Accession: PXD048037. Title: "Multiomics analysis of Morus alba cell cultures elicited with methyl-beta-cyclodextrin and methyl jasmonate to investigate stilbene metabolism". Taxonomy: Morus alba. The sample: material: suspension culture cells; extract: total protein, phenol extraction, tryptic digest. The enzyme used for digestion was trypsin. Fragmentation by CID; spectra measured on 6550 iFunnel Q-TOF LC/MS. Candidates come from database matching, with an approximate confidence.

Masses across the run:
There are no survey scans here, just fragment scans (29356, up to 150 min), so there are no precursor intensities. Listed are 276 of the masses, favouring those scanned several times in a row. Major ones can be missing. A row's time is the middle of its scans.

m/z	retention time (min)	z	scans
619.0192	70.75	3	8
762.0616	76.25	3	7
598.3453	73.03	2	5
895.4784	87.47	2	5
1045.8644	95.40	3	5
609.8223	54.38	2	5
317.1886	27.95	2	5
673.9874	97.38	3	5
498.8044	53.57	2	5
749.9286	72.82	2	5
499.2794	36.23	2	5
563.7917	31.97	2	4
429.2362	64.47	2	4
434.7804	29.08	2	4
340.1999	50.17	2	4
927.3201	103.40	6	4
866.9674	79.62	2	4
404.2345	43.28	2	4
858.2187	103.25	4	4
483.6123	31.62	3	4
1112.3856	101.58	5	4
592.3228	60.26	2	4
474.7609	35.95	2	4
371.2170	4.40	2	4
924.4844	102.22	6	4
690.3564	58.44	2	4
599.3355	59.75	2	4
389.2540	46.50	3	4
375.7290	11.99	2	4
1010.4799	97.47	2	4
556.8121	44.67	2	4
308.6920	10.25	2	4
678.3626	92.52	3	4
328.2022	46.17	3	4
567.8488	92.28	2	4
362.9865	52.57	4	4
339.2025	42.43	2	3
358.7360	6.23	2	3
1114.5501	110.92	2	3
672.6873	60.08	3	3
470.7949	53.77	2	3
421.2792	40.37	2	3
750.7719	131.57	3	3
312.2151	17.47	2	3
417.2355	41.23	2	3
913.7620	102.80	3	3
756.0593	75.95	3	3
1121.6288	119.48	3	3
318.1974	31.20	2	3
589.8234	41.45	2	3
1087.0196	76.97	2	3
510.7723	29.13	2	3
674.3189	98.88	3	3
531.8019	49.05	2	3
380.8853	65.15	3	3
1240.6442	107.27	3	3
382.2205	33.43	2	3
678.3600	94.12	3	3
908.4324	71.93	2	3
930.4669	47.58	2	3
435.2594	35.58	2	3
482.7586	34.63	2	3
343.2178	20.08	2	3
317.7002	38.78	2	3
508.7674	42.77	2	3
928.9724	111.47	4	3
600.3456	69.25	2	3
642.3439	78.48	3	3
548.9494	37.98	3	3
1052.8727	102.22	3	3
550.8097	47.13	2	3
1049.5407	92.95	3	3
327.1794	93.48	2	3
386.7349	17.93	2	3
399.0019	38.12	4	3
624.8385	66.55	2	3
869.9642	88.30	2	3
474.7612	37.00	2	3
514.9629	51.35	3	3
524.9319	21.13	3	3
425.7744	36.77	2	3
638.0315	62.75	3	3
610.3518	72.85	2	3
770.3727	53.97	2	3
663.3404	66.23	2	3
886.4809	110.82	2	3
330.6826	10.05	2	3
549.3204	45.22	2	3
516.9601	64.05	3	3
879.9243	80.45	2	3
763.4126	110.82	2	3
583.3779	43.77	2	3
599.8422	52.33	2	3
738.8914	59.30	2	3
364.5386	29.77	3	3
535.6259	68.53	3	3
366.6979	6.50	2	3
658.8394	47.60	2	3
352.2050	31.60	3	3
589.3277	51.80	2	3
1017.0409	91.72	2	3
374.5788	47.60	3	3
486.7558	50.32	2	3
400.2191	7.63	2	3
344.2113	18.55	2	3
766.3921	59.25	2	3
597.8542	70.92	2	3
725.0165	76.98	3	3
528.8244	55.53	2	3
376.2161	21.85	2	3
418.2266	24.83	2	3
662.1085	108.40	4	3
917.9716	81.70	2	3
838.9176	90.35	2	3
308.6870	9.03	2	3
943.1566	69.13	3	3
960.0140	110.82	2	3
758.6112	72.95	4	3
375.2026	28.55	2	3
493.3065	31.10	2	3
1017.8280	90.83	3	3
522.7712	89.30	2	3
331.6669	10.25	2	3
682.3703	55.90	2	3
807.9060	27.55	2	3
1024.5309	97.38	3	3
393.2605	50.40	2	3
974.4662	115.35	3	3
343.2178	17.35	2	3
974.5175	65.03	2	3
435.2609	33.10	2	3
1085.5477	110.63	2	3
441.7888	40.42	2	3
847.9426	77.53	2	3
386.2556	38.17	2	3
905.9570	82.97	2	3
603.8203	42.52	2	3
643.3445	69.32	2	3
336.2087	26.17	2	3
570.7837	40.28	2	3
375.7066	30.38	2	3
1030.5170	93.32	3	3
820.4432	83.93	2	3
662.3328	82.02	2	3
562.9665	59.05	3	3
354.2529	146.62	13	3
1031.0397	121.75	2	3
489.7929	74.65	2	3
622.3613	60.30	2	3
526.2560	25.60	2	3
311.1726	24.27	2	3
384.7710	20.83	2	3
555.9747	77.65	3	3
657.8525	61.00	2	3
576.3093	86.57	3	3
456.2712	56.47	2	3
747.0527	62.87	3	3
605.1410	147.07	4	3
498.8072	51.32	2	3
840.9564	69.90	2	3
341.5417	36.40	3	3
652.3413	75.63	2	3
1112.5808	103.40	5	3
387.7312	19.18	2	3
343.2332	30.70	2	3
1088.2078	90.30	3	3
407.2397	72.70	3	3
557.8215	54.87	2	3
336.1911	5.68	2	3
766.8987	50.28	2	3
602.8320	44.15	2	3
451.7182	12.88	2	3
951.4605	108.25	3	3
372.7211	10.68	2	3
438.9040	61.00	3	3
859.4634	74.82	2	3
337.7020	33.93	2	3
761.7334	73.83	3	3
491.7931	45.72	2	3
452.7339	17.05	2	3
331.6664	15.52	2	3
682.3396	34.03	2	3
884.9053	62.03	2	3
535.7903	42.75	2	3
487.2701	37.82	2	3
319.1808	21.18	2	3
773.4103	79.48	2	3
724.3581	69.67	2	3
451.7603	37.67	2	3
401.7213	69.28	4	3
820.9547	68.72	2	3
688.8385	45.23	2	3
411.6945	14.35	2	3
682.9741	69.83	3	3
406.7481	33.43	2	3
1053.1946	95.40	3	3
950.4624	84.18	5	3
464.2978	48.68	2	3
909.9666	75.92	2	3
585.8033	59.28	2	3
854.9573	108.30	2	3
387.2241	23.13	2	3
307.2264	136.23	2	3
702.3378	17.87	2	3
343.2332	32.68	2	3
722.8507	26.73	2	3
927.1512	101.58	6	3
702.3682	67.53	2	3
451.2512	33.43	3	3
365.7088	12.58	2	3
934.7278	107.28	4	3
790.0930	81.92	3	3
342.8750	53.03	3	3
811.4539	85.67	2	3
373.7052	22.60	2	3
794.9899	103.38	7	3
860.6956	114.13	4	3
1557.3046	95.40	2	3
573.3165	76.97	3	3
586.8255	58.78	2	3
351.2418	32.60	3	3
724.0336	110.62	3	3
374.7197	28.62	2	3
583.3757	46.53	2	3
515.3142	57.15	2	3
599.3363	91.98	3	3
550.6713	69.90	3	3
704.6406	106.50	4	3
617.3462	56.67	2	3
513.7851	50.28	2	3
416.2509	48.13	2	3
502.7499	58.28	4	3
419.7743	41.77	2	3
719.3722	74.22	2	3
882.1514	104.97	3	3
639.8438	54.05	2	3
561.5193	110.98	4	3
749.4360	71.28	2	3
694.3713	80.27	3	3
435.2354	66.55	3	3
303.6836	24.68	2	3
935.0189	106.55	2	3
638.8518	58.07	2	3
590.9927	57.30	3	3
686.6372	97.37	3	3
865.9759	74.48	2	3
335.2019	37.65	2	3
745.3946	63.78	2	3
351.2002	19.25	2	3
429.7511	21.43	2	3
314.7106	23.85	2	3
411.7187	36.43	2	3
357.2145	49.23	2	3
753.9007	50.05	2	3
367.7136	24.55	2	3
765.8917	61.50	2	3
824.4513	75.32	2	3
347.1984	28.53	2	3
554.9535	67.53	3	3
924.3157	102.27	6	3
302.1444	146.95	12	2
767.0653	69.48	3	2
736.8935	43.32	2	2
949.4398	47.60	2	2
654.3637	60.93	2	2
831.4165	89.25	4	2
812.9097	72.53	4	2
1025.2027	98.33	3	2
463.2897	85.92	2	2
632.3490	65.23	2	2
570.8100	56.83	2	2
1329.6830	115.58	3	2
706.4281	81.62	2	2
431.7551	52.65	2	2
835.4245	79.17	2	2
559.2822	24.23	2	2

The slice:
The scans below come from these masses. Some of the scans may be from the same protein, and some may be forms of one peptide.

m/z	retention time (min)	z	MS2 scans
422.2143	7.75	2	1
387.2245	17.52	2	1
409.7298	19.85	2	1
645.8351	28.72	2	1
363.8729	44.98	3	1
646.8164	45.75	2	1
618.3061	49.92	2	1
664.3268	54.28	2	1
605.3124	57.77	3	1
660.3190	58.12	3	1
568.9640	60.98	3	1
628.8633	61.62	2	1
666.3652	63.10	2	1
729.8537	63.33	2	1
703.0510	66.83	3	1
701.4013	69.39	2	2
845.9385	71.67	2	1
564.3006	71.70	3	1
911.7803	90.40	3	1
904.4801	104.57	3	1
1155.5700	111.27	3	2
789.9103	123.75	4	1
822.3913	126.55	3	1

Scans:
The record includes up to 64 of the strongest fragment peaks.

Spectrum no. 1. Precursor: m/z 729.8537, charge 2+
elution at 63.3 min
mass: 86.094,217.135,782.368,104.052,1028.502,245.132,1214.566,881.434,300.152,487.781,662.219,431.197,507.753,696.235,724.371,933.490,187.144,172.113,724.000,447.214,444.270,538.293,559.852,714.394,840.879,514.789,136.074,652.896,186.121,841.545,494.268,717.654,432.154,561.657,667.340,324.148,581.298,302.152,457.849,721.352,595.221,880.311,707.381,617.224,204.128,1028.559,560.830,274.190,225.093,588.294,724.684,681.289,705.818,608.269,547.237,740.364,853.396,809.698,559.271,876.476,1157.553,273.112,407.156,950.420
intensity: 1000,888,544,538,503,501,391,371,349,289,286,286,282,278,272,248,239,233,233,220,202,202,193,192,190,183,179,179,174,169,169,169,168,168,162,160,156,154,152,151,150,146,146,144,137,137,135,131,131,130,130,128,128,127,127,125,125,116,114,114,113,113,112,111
Ion assignments: {"86.094": "imm(L/I)", "217.135": "a2+", "782.368": "y6+", "104.052": "imm(M)", "1028.502": "y8+", "245.132": "b2+", "1214.566": "y10+", "881.434": "y7+", "431.197": "b4+", "538.293": "y4+", "136.074": "imm(Y)", "667.340": "y5+", "302.152": "b3+", "274.190": "y2+", "1157.553": "y9+"}
Matches:
* MLGEFVDEYTVR (high)

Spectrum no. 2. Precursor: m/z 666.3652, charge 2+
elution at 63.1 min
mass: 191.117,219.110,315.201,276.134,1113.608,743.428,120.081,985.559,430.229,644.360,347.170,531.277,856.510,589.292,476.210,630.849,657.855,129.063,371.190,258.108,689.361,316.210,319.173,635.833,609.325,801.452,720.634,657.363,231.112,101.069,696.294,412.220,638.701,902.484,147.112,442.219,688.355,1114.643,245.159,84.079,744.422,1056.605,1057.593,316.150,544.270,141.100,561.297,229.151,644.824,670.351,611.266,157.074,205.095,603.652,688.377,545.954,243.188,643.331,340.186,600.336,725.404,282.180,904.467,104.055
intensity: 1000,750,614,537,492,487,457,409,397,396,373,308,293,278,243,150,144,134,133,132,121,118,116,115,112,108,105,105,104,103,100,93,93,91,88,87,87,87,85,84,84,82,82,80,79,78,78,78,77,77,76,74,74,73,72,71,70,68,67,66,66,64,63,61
Ion assignments: {"191.117": "a2+", "219.110": "b2+", "315.201": "y3+", "276.134": "b3+", "1113.608": "y11+", "743.428": "y7+", "120.081": "imm(F)", "985.559": "y9+", "430.229": "y4+", "644.360": "y6+", "347.170": "b4+", "531.277": "y5+", "856.510": "y8+", "589.292": "b6+", "476.210": "b5+", "630.849": "y12++", "657.855": "precursor-NH3++", "371.190": "internal GAEL", "258.108": "internal GAE", "319.173": "a4+", "801.452": "b8+", "657.363": "precursor-H2O++", "412.220": "y4-H2O+", "902.484": "b9+", "147.112": "y1+", "1056.605": "y10+", "670.351": "b7-H2O+", "205.095": "internal FG", "688.377": "b7+"}
Matches:
* AFGAELVLTDPAK (high)

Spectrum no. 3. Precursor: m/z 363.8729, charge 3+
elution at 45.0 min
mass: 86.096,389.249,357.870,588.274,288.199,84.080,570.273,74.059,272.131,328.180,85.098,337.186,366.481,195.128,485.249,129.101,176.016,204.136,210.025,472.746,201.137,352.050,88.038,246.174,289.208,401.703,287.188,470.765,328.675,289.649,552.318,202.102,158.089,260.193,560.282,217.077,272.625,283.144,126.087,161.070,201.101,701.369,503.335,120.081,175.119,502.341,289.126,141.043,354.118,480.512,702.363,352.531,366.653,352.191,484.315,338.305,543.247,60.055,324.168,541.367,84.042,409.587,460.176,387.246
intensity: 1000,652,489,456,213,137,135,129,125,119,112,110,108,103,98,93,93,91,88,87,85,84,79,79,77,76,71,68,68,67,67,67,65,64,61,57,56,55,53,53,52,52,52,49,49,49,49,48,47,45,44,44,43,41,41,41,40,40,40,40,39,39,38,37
Ion assignments: {"86.096": "imm(L/I)", "389.249": "y3+", "357.870": "precursor-H2O+++", "588.274": "b5+", "288.199": "y2+", "84.080": "imm(K-NH3)", "570.273": "b5-H2O+", "74.059": "imm(T)", "195.128": "y3++", "472.746": "y8-NH3++", "88.038": "imm(D)", "401.703": "b7++", "287.188": "a2+", "560.282": "a5+", "701.369": "b6+", "175.119": "y1+", "502.341": "y4+", "484.315": "y4-H2O+"}
Matches:
* KWTDGLTLR (fairly high)

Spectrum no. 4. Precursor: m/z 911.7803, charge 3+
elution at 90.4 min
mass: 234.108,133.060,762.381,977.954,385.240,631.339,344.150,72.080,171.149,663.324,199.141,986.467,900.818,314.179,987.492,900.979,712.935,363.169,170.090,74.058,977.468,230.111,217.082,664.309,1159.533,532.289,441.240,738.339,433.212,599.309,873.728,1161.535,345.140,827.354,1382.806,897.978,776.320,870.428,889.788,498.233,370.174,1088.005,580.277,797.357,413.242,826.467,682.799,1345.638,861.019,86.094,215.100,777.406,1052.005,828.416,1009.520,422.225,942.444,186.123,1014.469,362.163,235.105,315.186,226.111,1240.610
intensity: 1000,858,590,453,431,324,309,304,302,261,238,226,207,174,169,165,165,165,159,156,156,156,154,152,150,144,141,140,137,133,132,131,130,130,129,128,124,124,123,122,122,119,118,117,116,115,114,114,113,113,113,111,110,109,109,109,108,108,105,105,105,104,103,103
Ion assignments: {"234.108": "y2+", "133.060": "y1+", "762.381": "b7+", "977.954": "y19-NH3++", "385.240": "a4+", "631.339": "b6+", "344.150": "y3-H2O+", "72.080": "imm(V)", "171.149": "a2+", "199.141": "b2+", "986.467": "y19++", "987.492": "b9+", "977.468": "y19-H2O++", "230.111": "internal QT", "217.082": "y2-NH3+", "664.309": "y12-H2O++", "1159.533": "y10+", "345.140": "y3-NH3+", "370.174": "internal PQSG", "580.277": "y10++", "413.242": "b4+", "1345.638": "y12+", "215.100": "internal VD", "1052.005": "y20++", "942.444": "y8-NH3+", "362.163": "y3+", "1240.610": "y11-H2O+"}
Matches:
* VVDVFAMPQSGTGVSVEAVDHVFQTN (fairly high)

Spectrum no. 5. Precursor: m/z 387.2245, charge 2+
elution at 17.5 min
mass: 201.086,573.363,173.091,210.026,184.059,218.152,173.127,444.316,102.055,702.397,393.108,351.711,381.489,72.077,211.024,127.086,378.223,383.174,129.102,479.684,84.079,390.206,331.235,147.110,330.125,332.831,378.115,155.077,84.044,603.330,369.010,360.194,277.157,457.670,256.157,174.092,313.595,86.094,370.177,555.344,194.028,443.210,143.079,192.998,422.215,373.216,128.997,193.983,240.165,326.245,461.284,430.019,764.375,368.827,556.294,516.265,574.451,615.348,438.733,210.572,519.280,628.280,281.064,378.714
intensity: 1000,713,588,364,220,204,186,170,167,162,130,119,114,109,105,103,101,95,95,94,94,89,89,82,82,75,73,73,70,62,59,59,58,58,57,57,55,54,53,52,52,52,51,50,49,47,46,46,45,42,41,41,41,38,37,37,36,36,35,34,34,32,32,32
Ion assignments: {"201.086": "b2+", "573.363": "y5+", "173.091": "a2+", "218.152": "y2+", "444.316": "y4+", "102.055": "imm(E)", "702.397": "y6+", "351.711": "y6++", "378.223": "precursor-H2O++", "129.102": "y1-H2O+", "331.235": "y3+", "147.110": "y1+", "330.125": "b3+", "84.044": "imm(E-H2O)", "86.094": "imm(L/I)", "555.344": "y5-H2O+", "443.210": "b4+", "556.294": "b5+", "378.714": "precursor-NH3++"}
Matches:
* AEEIIAK (high)

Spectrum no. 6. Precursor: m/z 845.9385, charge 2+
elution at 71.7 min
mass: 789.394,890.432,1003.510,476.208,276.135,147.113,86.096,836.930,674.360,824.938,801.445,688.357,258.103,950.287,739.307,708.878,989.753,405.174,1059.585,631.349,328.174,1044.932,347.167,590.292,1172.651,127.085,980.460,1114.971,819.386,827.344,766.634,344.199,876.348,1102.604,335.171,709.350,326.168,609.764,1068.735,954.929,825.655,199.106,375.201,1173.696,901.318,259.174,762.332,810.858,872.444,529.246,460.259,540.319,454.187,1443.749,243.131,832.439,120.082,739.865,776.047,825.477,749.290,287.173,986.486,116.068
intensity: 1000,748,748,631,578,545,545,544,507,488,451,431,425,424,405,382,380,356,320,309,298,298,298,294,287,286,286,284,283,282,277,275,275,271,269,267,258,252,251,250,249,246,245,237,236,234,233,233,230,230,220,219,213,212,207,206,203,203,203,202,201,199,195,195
Compared with scan 2, the neutral mass is about 359.15 Da heavier. The peaks in common include scan 2's b3+, b4+, b5+, b8+ and y1+. Moved by the same mass: that scan's y3+ to 674.360 (y6+ here), y4+ to 789.394 (y7+ here), y5+ to 890.432 (y8+ here), y6+ to 1003.510 (y9+ here).
Ion assignments: {"789.394": "y7+", "890.432": "y8+", "1003.510": "y9+", "476.208": "b5+", "276.135": "b3+", "147.113": "y1+", "86.096": "imm(L/I)", "836.930": "precursor-H2O++", "674.360": "y6+", "801.445": "b8+", "688.357": "b7+", "405.174": "internal FGAE", "347.167": "b4+", "1102.604": "y10+", "335.171": "y3+", "872.444": "y8-H2O+", "120.082": "imm(F)", "986.486": "y9-NH3+"}
Matches:
* AFGAELVLTDPAK(carb)GMK (fairly high)

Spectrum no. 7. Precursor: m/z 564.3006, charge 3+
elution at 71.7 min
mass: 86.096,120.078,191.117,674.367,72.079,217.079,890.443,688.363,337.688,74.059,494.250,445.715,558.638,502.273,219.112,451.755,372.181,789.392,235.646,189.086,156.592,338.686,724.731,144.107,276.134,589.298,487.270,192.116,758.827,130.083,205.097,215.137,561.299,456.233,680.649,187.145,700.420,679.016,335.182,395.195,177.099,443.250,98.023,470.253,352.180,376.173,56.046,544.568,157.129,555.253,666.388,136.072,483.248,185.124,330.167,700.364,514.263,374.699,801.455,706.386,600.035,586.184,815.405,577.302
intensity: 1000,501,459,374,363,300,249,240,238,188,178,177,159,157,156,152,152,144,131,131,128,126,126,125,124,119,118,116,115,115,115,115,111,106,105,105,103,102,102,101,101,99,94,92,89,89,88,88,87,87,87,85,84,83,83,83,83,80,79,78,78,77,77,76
Same neutral mass as scan 6, at another charge and at about the same time. A modification may sit on another residue here, which would move the fragments between the two sites. Shared peaks include scan 6's b3+, b7+, b8+, y6+, y7+ and y8+.
Ion assignments: {"86.096": "imm(L/I)", "120.078": "imm(F)", "191.117": "a2+", "674.367": "y6+", "72.079": "imm(V)", "890.443": "y8+", "688.363": "b7+", "337.688": "y6++", "74.059": "imm(T)", "445.715": "y8++", "502.273": "y9++", "219.112": "b2+", "789.392": "y7+", "276.134": "b3+", "589.298": "b6+", "205.097": "internal FG", "561.299": "a6+", "395.195": "y7++", "330.167": "internal LTD", "801.455": "b8+", "577.302": "y5+"}
Matches:
* AFGAELVLTDPAKGMK(carb) (low)
* AFGAELVLTDPAK(carb)GMK (very low)

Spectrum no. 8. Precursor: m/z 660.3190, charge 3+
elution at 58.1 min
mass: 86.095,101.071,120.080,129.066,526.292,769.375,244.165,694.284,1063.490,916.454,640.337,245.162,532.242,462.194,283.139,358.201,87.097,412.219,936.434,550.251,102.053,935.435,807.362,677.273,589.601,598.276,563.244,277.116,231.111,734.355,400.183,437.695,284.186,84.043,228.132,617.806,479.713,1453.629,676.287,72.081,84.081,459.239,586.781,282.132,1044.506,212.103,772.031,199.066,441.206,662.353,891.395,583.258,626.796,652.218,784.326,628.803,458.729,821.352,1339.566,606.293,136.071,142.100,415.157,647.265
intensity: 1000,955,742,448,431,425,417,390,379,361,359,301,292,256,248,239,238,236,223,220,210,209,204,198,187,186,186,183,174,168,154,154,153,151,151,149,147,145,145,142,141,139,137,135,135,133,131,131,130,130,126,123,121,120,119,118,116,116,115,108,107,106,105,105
Ion assignments: {"86.095": "imm(L/I)", "101.071": "imm(Q)", "120.080": "imm(F)", "526.292": "y5+", "769.375": "y7+", "244.165": "y2+", "694.284": "b6+", "1063.490": "b9+", "916.454": "y8+", "640.337": "y6+", "462.194": "internal PNSY", "283.139": "internal NPA", "412.219": "y4-NH3+", "936.434": "b8+ isotope", "935.435": "b8+", "807.362": "b7+", "677.273": "b6-NH3+", "563.244": "b5+", "277.116": "internal FE", "400.183": "b4+", "84.043": "imm(E-H2O)", "1453.629": "b12+", "676.287": "b6-H2O+", "84.081": "imm(K-NH3)", "586.781": "y10++", "1044.506": "y9+", "212.103": "internal PN", "458.729": "y8++"}
Matches:
* TPNSYMLQQFENPANPK (high)

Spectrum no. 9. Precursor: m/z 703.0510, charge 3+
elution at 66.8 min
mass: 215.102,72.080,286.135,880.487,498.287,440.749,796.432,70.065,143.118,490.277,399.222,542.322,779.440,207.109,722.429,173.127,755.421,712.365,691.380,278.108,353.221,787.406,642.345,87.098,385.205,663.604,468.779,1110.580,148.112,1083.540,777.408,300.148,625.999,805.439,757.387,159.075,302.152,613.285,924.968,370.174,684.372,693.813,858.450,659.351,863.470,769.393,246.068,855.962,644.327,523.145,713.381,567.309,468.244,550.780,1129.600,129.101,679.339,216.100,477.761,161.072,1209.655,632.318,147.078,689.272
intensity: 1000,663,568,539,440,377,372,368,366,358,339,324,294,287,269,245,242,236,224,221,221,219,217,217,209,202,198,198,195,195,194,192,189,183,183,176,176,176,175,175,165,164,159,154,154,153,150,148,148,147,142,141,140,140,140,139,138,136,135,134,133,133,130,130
Ion assignments: {"215.102": "b2+", "72.080": "imm(V)", "286.135": "b3+", "880.487": "y8+", "498.287": "b5+", "440.749": "y8++", "796.432": "y17-H2O++", "490.277": "y9++", "399.222": "b4+", "779.440": "y7+", "722.429": "y6+", "755.421": "b8+", "642.345": "b7+", "1110.580": "b13-H2O+", "805.439": "y17++", "159.075": "internal GT", "863.470": "y8-NH3+", "567.309": "b6-H2O+", "1209.655": "b14-H2O+"}
Matches:
* VDALVSGIGTGGTVTGAGKYLK(carb) (very low)
* VDALVSGIGTGGTVTGAGK(carb)YLK (very low)

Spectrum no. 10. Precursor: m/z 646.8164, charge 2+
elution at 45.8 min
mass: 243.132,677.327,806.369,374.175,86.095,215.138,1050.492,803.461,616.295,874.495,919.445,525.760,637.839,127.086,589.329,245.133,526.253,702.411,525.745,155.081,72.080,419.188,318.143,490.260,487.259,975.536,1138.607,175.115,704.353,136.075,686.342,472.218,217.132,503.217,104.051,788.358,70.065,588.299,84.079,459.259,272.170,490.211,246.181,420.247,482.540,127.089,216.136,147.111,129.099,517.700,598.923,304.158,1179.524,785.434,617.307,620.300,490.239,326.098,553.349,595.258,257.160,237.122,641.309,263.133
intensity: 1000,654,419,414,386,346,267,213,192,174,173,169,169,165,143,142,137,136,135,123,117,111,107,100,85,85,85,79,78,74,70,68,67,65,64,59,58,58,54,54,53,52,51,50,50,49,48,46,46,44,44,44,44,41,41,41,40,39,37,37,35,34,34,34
Ion assignments: {"243.132": "b2+", "677.327": "y6+", "806.369": "y7+", "374.175": "b3+", "86.095": "imm(L/I)", "215.138": "a2+", "1050.492": "y9+", "616.295": "b5+", "919.445": "y8+", "245.133": "internal ML", "525.745": "y9++", "72.080": "imm(V)", "487.259": "b4+", "503.217": "internal EMLE", "104.051": "imm(M)", "788.358": "y7-H2O+", "70.065": "imm(P)", "459.259": "a4+", "246.181": "y2+", "420.247": "y4+", "147.111": "y1+", "1179.524": "y10+"}
Matches:
* LEMLEPC(cam)SSVK (high)

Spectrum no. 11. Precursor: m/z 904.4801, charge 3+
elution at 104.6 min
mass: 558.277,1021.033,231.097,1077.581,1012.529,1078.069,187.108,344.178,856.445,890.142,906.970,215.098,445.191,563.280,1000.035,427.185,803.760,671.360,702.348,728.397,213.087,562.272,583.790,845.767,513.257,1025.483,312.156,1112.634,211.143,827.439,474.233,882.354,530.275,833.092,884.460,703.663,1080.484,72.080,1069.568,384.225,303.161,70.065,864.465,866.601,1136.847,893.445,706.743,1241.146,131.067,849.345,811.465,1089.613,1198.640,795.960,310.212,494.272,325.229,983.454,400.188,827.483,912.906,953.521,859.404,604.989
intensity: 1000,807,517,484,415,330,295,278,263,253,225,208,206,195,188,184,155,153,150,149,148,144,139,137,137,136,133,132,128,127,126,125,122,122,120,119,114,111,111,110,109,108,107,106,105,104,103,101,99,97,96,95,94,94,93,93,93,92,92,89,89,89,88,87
Ion assignments: {"558.277": "b5+", "1021.033": "y18++", "231.097": "internal TE", "1077.581": "y19++", "1012.529": "y18-NH3++", "187.108": "a2+", "344.178": "internal TEL", "856.445": "y15++", "906.970": "y16++", "445.191": "b4+", "427.185": "b4-H2O+", "671.360": "b6+", "213.087": "internal TE-H2O", "562.272": "y5+", "211.143": "internal PL", "72.080": "imm(V)", "70.065": "imm(P)", "1198.640": "y21++", "310.212": "internal PLV"}
Matches:
* DVTELIGK(carb)TPLVYLNHVVDGC(cam)VAR (low)

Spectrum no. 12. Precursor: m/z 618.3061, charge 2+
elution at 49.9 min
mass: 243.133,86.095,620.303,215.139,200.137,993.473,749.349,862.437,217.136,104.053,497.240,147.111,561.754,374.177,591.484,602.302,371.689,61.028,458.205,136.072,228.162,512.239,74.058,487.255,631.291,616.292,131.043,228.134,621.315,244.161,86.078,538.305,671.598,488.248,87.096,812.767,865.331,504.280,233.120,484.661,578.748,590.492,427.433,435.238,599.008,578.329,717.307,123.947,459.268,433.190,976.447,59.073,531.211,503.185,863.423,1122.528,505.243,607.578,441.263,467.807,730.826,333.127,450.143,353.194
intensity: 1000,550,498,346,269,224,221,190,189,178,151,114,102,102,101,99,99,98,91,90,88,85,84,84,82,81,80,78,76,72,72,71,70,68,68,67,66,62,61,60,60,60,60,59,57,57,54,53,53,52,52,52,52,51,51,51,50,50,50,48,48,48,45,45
Relative to scan 10, the neutral mass is about 57.02 Da lighter. Recurring here: scan 10's b2+, b3+, b4+, b5+ and y1+. Shifted by that mass, divided by the ion's charge: that scan's y6+ to 620.303, y7+ to 749.349, y8+ to 862.437, y9+ to 993.473, y9++ to 497.240.
Ion assignments: {"243.133": "b2+", "86.095": "imm(L/I)", "620.303": "y6+", "215.139": "a2+", "993.473": "y9+", "749.349": "y7+", "862.437": "y8+", "104.053": "imm(M)", "497.240": "y9++", "147.111": "y1+", "561.754": "y10++", "374.177": "b3+", "602.302": "y6-H2O+", "487.255": "b4+", "616.292": "b5+", "976.447": "y9-NH3+", "1122.528": "y10+", "505.243": "y5-H2O+"}
Matches:
* LEMLEPCSSVK (high)

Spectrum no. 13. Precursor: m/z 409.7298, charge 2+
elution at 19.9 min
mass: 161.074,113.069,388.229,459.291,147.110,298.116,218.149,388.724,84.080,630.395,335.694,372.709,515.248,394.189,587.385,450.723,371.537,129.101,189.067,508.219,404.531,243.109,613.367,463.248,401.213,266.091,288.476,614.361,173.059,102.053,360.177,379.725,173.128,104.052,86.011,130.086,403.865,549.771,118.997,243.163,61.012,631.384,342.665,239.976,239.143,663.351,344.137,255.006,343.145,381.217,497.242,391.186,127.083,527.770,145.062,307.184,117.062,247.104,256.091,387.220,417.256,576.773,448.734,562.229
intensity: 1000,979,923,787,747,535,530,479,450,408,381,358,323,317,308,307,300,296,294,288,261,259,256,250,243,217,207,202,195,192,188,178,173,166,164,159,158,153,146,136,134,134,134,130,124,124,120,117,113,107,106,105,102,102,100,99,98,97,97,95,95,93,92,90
Ion assignments: {"161.074": "a2+", "459.291": "y5+", "147.110": "y1+", "218.149": "y2+", "84.080": "imm(K-NH3)", "630.395": "y6+", "372.709": "y7-NH3++", "129.101": "y1-H2O+", "189.067": "b2+", "613.367": "y6-NH3+", "401.213": "precursor-NH3++", "360.177": "b3+", "104.052": "imm(M)", "130.086": "y1-NH3+", "343.145": "b3-NH3+", "381.217": "y7++", "307.184": "y6-NH3++"}
Matches:
* GMK(carb)GALAK (fairly high)

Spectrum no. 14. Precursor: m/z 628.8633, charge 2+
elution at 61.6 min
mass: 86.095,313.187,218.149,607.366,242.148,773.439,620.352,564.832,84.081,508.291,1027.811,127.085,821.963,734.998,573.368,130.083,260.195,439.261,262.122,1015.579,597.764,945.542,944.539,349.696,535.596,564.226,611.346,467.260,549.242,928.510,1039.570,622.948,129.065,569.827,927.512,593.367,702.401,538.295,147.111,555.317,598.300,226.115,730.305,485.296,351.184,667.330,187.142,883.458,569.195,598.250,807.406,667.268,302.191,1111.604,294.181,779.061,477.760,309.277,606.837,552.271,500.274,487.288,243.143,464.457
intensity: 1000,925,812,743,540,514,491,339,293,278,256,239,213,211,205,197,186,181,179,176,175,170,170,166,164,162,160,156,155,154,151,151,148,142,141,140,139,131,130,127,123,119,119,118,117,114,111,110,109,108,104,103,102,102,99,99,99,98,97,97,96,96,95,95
Compared with scan 5, the neutral mass is about 483.28 Da heavier. Shared peaks include scan 5's y1+, y2+, y5+ and y6+. Moved by the same mass: that scan's b5+ to 1039.570 (b10+ here).
Ion assignments: {"86.095": "imm(L/I)", "313.187": "b4+", "218.149": "y2+", "242.148": "b3+", "773.439": "y7+", "620.352": "precursor-NH3++", "564.832": "y10++", "84.081": "imm(K-NH3)", "508.291": "y9++", "573.368": "y5+", "1015.579": "y9+", "945.542": "y8+ isotope", "944.539": "y8+", "467.260": "b5-NH3+", "928.510": "y8-NH3+ isotope", "1039.570": "b10+", "129.065": "b2+", "927.512": "y8-NH3+", "702.401": "y6+", "538.295": "b6-NH3+", "147.111": "y1+", "555.317": "b6+", "667.330": "b7-NH3+", "243.143": "internal AK(carb)"}
Matches:
* GALAK(carb)AEEIIAK (fairly high)

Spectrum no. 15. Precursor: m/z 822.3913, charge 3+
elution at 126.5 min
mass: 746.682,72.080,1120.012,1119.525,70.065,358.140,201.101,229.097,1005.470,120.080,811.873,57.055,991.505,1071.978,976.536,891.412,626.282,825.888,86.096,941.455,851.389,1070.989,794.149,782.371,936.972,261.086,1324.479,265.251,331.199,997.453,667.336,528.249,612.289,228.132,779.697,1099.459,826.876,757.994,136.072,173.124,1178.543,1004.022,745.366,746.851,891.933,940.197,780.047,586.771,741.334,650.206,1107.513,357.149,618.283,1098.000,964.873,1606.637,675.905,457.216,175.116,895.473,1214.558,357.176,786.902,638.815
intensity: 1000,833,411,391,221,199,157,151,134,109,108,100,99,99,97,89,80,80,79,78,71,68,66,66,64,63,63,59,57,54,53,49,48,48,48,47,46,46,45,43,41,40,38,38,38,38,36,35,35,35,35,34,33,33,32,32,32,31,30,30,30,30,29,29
Ion assignments: none made
Matches: unassigned

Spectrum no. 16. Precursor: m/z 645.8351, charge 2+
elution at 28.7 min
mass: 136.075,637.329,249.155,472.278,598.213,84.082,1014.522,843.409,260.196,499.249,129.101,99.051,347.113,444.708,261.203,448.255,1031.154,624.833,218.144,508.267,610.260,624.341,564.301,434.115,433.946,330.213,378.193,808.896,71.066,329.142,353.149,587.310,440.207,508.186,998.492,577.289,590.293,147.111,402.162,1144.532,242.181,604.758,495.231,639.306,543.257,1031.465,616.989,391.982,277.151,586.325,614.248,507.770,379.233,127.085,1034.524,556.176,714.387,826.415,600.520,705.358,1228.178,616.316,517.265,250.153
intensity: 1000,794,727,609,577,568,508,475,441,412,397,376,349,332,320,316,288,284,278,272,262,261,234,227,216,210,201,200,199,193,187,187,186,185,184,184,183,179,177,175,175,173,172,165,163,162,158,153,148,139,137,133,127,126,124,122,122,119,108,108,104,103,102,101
Ion assignments: {"136.075": "imm(Y)", "637.329": "precursor-NH3++", "249.155": "a2+", "472.278": "y4+", "84.082": "imm(K-NH3)", "1014.522": "y8+", "843.409": "y7+", "260.196": "y2+", "499.249": "y8-NH3++", "129.101": "y1-H2O+", "448.255": "b3+", "564.301": "y9++", "577.289": "b4+", "147.111": "y1+", "1031.465": "b8+", "277.151": "b2+", "586.325": "y5+", "507.770": "y8++", "714.387": "y6+", "705.358": "b5+"}
Matches:
* YLK(carb)EQNPDIK (fairly high)

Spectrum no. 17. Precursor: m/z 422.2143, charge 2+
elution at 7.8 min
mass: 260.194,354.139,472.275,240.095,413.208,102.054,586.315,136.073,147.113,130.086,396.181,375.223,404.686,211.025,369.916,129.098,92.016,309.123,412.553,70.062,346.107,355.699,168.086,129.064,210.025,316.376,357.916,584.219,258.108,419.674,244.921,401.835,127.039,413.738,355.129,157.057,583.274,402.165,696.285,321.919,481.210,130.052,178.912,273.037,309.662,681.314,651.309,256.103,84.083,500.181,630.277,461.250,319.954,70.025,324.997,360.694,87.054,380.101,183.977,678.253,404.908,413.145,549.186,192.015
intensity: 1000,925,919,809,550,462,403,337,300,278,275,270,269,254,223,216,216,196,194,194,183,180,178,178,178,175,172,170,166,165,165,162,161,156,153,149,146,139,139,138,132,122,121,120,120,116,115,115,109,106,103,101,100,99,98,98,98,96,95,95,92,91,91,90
Compared with scan 16, the neutral mass is about 447.24 Da lighter. The peaks in common include scan 16's y1+, y2+, y4+ and y5+. Shifted by that mass: scan 16's b5+ to 258.108 (b2+ here).
Ion assignments: {"260.194": "y2+", "354.139": "b3-H2O+", "472.275": "y4+", "240.095": "b2-H2O+", "413.208": "precursor-H2O++", "102.054": "a1+", "586.315": "y5+", "147.113": "y1+", "130.086": "y1-NH3+", "375.223": "y3+", "70.062": "imm(P)", "258.108": "b2+", "355.129": "b3-NH3+", "87.054": "imm(N)"}
Matches:
* EQNPDIK (high)

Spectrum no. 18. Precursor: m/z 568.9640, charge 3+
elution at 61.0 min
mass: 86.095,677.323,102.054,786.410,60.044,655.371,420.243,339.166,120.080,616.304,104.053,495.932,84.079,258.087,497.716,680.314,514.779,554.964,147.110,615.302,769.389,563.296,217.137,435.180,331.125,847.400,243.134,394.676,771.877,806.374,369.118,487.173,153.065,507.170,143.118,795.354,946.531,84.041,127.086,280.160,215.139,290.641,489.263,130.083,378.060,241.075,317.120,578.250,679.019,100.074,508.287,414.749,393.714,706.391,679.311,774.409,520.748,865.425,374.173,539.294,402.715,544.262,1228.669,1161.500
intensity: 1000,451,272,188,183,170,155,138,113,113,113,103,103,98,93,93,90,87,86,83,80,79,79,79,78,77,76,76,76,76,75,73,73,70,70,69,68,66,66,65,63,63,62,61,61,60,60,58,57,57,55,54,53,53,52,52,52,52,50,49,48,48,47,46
Compared with scan 10, this peptide measures about 412.25 Da heavier. The peaks in common include scan 10's y1+, y4+, y6+ and y7+. Moved by the same mass: that scan's b2+ to 655.371 (b6+ here), b3+ to 786.410 (b7+ here).
Ion assignments: {"86.095": "imm(L/I)", "677.323": "y6+", "102.054": "imm(E)", "786.410": "b7+", "60.044": "imm(S)", "655.371": "b6+", "420.243": "y4+", "339.166": "y6++", "104.053": "imm(M)", "84.079": "imm(K-NH3)", "258.087": "internal PC(cam)", "514.779": "b9++", "147.110": "y1+", "769.389": "b7-NH3+", "563.296": "b10++", "243.134": "internal LE", "394.676": "y7-H2O++", "806.374": "y7+", "215.139": "internal LE-CO", "290.641": "y5++", "393.714": "b7++", "374.173": "internal LEM", "1161.500": "y10-H2O+"}
Matches:
* (carb)-VAAKLEMLEPC(cam)SSVK (medium)
* VAAK(carb)LEMLEPC(cam)SSVK (very low)

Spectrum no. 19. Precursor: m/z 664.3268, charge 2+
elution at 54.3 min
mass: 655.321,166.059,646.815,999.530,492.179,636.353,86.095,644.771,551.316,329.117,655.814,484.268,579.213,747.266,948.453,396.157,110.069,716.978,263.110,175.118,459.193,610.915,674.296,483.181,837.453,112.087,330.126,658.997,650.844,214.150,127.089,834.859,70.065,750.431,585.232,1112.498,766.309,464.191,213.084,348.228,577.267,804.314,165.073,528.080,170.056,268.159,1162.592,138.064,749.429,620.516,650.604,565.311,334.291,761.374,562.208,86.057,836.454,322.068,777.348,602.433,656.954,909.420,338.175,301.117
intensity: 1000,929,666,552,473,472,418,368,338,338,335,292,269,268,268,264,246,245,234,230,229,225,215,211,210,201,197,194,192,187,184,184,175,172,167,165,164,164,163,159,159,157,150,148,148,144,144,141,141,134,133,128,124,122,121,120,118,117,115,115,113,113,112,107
Ion assignments: {"655.321": "precursor-H2O++", "166.059": "b1+", "999.530": "y8+", "492.179": "b3+", "636.353": "y5+", "86.095": "imm(L/I)", "655.814": "precursor-NH3++", "579.213": "b4+", "110.069": "imm(H)", "175.118": "y1+", "674.296": "b5-H2O+", "112.087": "imm(R-NH3)", "464.191": "a3+", "577.267": "b9++", "1162.592": "y9+", "138.064": "a1+", "749.429": "y6+", "565.311": "y4+", "836.454": "y7+"}
Matches:
* (fo)-HYYSIAINYR (fairly high)

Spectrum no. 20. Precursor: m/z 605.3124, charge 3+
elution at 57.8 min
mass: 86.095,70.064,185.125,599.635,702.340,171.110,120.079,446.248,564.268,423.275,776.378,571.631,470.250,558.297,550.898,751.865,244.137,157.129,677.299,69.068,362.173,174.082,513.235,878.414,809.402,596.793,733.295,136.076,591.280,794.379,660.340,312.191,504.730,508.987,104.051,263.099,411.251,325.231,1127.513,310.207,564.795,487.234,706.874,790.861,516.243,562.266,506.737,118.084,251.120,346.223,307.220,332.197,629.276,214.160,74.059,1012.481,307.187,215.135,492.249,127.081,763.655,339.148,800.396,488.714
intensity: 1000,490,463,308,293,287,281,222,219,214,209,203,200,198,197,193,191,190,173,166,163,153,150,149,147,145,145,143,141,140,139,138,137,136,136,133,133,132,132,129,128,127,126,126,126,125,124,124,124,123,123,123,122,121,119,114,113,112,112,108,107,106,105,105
Ion assignments: {"86.095": "imm(L/I)", "70.064": "imm(P)", "599.635": "precursor-NH3+++", "702.340": "y12++", "171.110": "a2+", "564.268": "y10++", "776.378": "y7+", "571.631": "y15+++", "470.250": "b8++", "751.865": "y13++", "677.299": "y6+", "136.076": "imm(Y)", "312.191": "b3+", "1127.513": "y10+", "562.266": "y5+", "74.059": "a1+", "1012.481": "y9+"}
Matches:
* TPLVYLN(deam)HVVDGC(cam)VAR (high)

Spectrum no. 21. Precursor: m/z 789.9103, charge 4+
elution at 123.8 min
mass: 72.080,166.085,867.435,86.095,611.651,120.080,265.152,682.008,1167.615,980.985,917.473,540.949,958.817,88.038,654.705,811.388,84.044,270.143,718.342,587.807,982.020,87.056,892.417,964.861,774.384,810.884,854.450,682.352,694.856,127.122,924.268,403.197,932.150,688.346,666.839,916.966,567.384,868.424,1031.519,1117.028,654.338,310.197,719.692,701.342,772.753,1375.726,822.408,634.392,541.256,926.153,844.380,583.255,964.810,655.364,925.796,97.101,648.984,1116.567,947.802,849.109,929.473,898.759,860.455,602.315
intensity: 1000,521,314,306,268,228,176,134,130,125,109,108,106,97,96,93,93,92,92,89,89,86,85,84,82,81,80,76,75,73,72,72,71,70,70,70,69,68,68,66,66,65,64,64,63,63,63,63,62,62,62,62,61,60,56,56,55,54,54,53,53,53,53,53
Ion assignments: none made
Matches: unidentified

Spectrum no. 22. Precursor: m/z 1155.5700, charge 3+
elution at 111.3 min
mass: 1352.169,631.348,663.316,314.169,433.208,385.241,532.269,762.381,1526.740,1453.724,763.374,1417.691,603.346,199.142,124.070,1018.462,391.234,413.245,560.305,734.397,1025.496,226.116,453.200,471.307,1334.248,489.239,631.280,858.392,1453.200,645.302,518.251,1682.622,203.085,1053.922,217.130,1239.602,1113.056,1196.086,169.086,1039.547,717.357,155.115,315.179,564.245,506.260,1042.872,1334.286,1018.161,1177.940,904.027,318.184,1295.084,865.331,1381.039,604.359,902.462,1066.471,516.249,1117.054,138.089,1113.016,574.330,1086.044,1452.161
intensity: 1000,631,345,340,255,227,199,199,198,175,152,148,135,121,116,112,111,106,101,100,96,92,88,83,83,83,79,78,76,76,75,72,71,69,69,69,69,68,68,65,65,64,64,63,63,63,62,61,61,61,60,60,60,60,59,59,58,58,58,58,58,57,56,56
Relative to scan 4, the neutral mass is about 731.37 Da heavier. Recurring here: scan 4's b2+, b4+, b6+ and b7+. Shifted by that mass, divided by the ion's charge: that scan's y19++ to 1352.169 (y25++ here), y20++ to 1417.691 (y26++ here).
Ion assignments: {"1352.169": "y25++", "631.348": "b6+", "314.169": "b3+", "433.208": "internal DVFA", "385.241": "a4+", "762.381": "b7+", "1526.740": "y28++", "1417.691": "y26++", "603.346": "a6+", "199.142": "b2+", "391.234": "y3+", "413.245": "b4+", "560.305": "b5+", "489.239": "y4-NH3+", "1453.200": "y27++", "203.085": "internal AM", "1239.602": "y23++", "1113.056": "b22++", "1196.086": "y22++", "506.260": "y4+", "1117.054": "y20++"}
Matches:
* VVDVFAMPQSGTGVSVEAVDHVFQTNMLDMLK (fairly high)

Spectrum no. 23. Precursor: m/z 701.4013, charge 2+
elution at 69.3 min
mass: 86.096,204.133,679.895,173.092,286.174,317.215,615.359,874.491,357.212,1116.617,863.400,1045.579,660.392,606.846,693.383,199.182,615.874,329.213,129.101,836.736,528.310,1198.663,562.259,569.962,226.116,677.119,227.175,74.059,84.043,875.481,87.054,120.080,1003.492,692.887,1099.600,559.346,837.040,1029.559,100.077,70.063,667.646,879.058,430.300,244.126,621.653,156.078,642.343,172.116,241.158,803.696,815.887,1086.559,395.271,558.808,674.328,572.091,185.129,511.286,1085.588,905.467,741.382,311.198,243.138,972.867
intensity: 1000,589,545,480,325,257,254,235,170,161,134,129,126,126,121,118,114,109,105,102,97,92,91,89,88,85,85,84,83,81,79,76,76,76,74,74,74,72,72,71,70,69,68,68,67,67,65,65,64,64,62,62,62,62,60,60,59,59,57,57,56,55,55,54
Ion assignments: {"86.096": "imm(L/I)", "204.133": "y2+", "173.092": "b2+", "286.174": "b3+", "317.215": "y3+", "615.359": "y11++", "874.491": "y8+", "357.212": "b4+", "1116.617": "y10+", "1045.579": "y9+", "660.392": "y6+", "606.846": "y11-NH3++", "693.383": "precursor-NH3++ isotope", "199.182": "internal LI-CO", "129.101": "y1-H2O+", "528.310": "b5+", "1198.663": "b11+", "227.175": "internal LI", "74.059": "imm(T)", "84.043": "imm(E-H2O)", "692.887": "precursor-NH3++", "1099.600": "y10-NH3+", "559.346": "y5+", "430.300": "y4+", "558.808": "y10++", "185.129": "internal AI", "511.286": "b5-NH3+", "1085.588": "b10+"}
Matches:
* TAIAK(carb)DVTELIGK (fairly high)

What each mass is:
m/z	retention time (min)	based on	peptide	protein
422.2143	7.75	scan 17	EQNPDIK	Cysteine synthase (W9QVD8)
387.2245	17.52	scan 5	AEEIIAK	Cysteine synthase (W9QVD8)
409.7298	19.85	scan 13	GMK(carb)GALAK	Cysteine synthase (W9QVD8)
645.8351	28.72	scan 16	YLK(carb)EQNPDIK	Cysteine synthase (W9QVD8)
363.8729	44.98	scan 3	KWTDGLTLR	26S proteasome non-ATPase regulatory subunit 14 (W9R085)
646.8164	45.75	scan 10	LEMLEPC(cam)SSVK	Cysteine synthase (W9QVD8)
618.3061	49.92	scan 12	LEMLEPCSSVK	Cysteine synthase (W9QVD8)
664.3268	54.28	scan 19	(fo)-HYYSIAINYR	26S proteasome non-ATPase regulatory subunit 14 (W9R085)
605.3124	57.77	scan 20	TPLVYLN(deam)HVVDGC(cam)VAR	Cysteine synthase (W9QVD8)
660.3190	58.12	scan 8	TPNSYMLQQFENPANPK	Cysteine synthase (W9QVD8)
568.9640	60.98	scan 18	(carb)-VAAKLEMLEPC(cam)SSVK (uncertain)	Cysteine synthase (W9QVD8), if the peptide is right
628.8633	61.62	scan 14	GALAK(carb)AEEIIAK	Cysteine synthase (W9QVD8)
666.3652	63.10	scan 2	AFGAELVLTDPAK	Cysteine synthase (W9QVD8)
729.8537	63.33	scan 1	MLGEFVDEYTVR	26S proteasome non-ATPase regulatory subunit 14 (W9R085)
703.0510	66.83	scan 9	VDALVSGIGTGGTVTGAGKYLK(carb) (only a guess)	Cysteine synthase (W9QVD8), if the peptide is right
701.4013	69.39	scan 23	TAIAK(carb)DVTELIGK	Cysteine synthase (W9QVD8)
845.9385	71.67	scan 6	AFGAELVLTDPAK(carb)GMK	Cysteine synthase (W9QVD8)
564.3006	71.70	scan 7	AFGAELVLTDPAKGMK(carb) (site uncertain)	Cysteine synthase (W9QVD8)
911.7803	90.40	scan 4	VVDVFAMPQSGTGVSVEAVDHVFQTN	26S proteasome non-ATPase regulatory subunit 14 (W9R085)
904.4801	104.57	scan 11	DVTELIGK(carb)TPLVYLNHVVDGC(cam)VAR (only a guess)	Cysteine synthase (W9QVD8), if the peptide is right
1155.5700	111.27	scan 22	VVDVFAMPQSGTGVSVEAVDHVFQTNMLDMLK	26S proteasome non-ATPase regulatory subunit 14 (W9R085)
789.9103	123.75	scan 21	not assigned	-
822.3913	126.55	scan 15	not assigned	-

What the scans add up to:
- Scans 1, 3, 4, 19 and 22: 5 peptides of 26S proteasome non-ATPase regulatory subunit 14 (L484_003377, W9R085, Morus notabilis). These scans cover residues 58-101, 200-209 and 225-233 of its 310 residues.
- Scans 2, 5, 6, 7, 8, 10, 12, 13, 14, 16, 17, 20 and 23: 11 peptides of Cysteine synthase (L484_006184, W9QVD8, Morus notabilis). These scans cover residues 6-34, 39-49, 114-158 and 195-204 of its 325 residues. Scans 9, 11 and 18 may belong here too.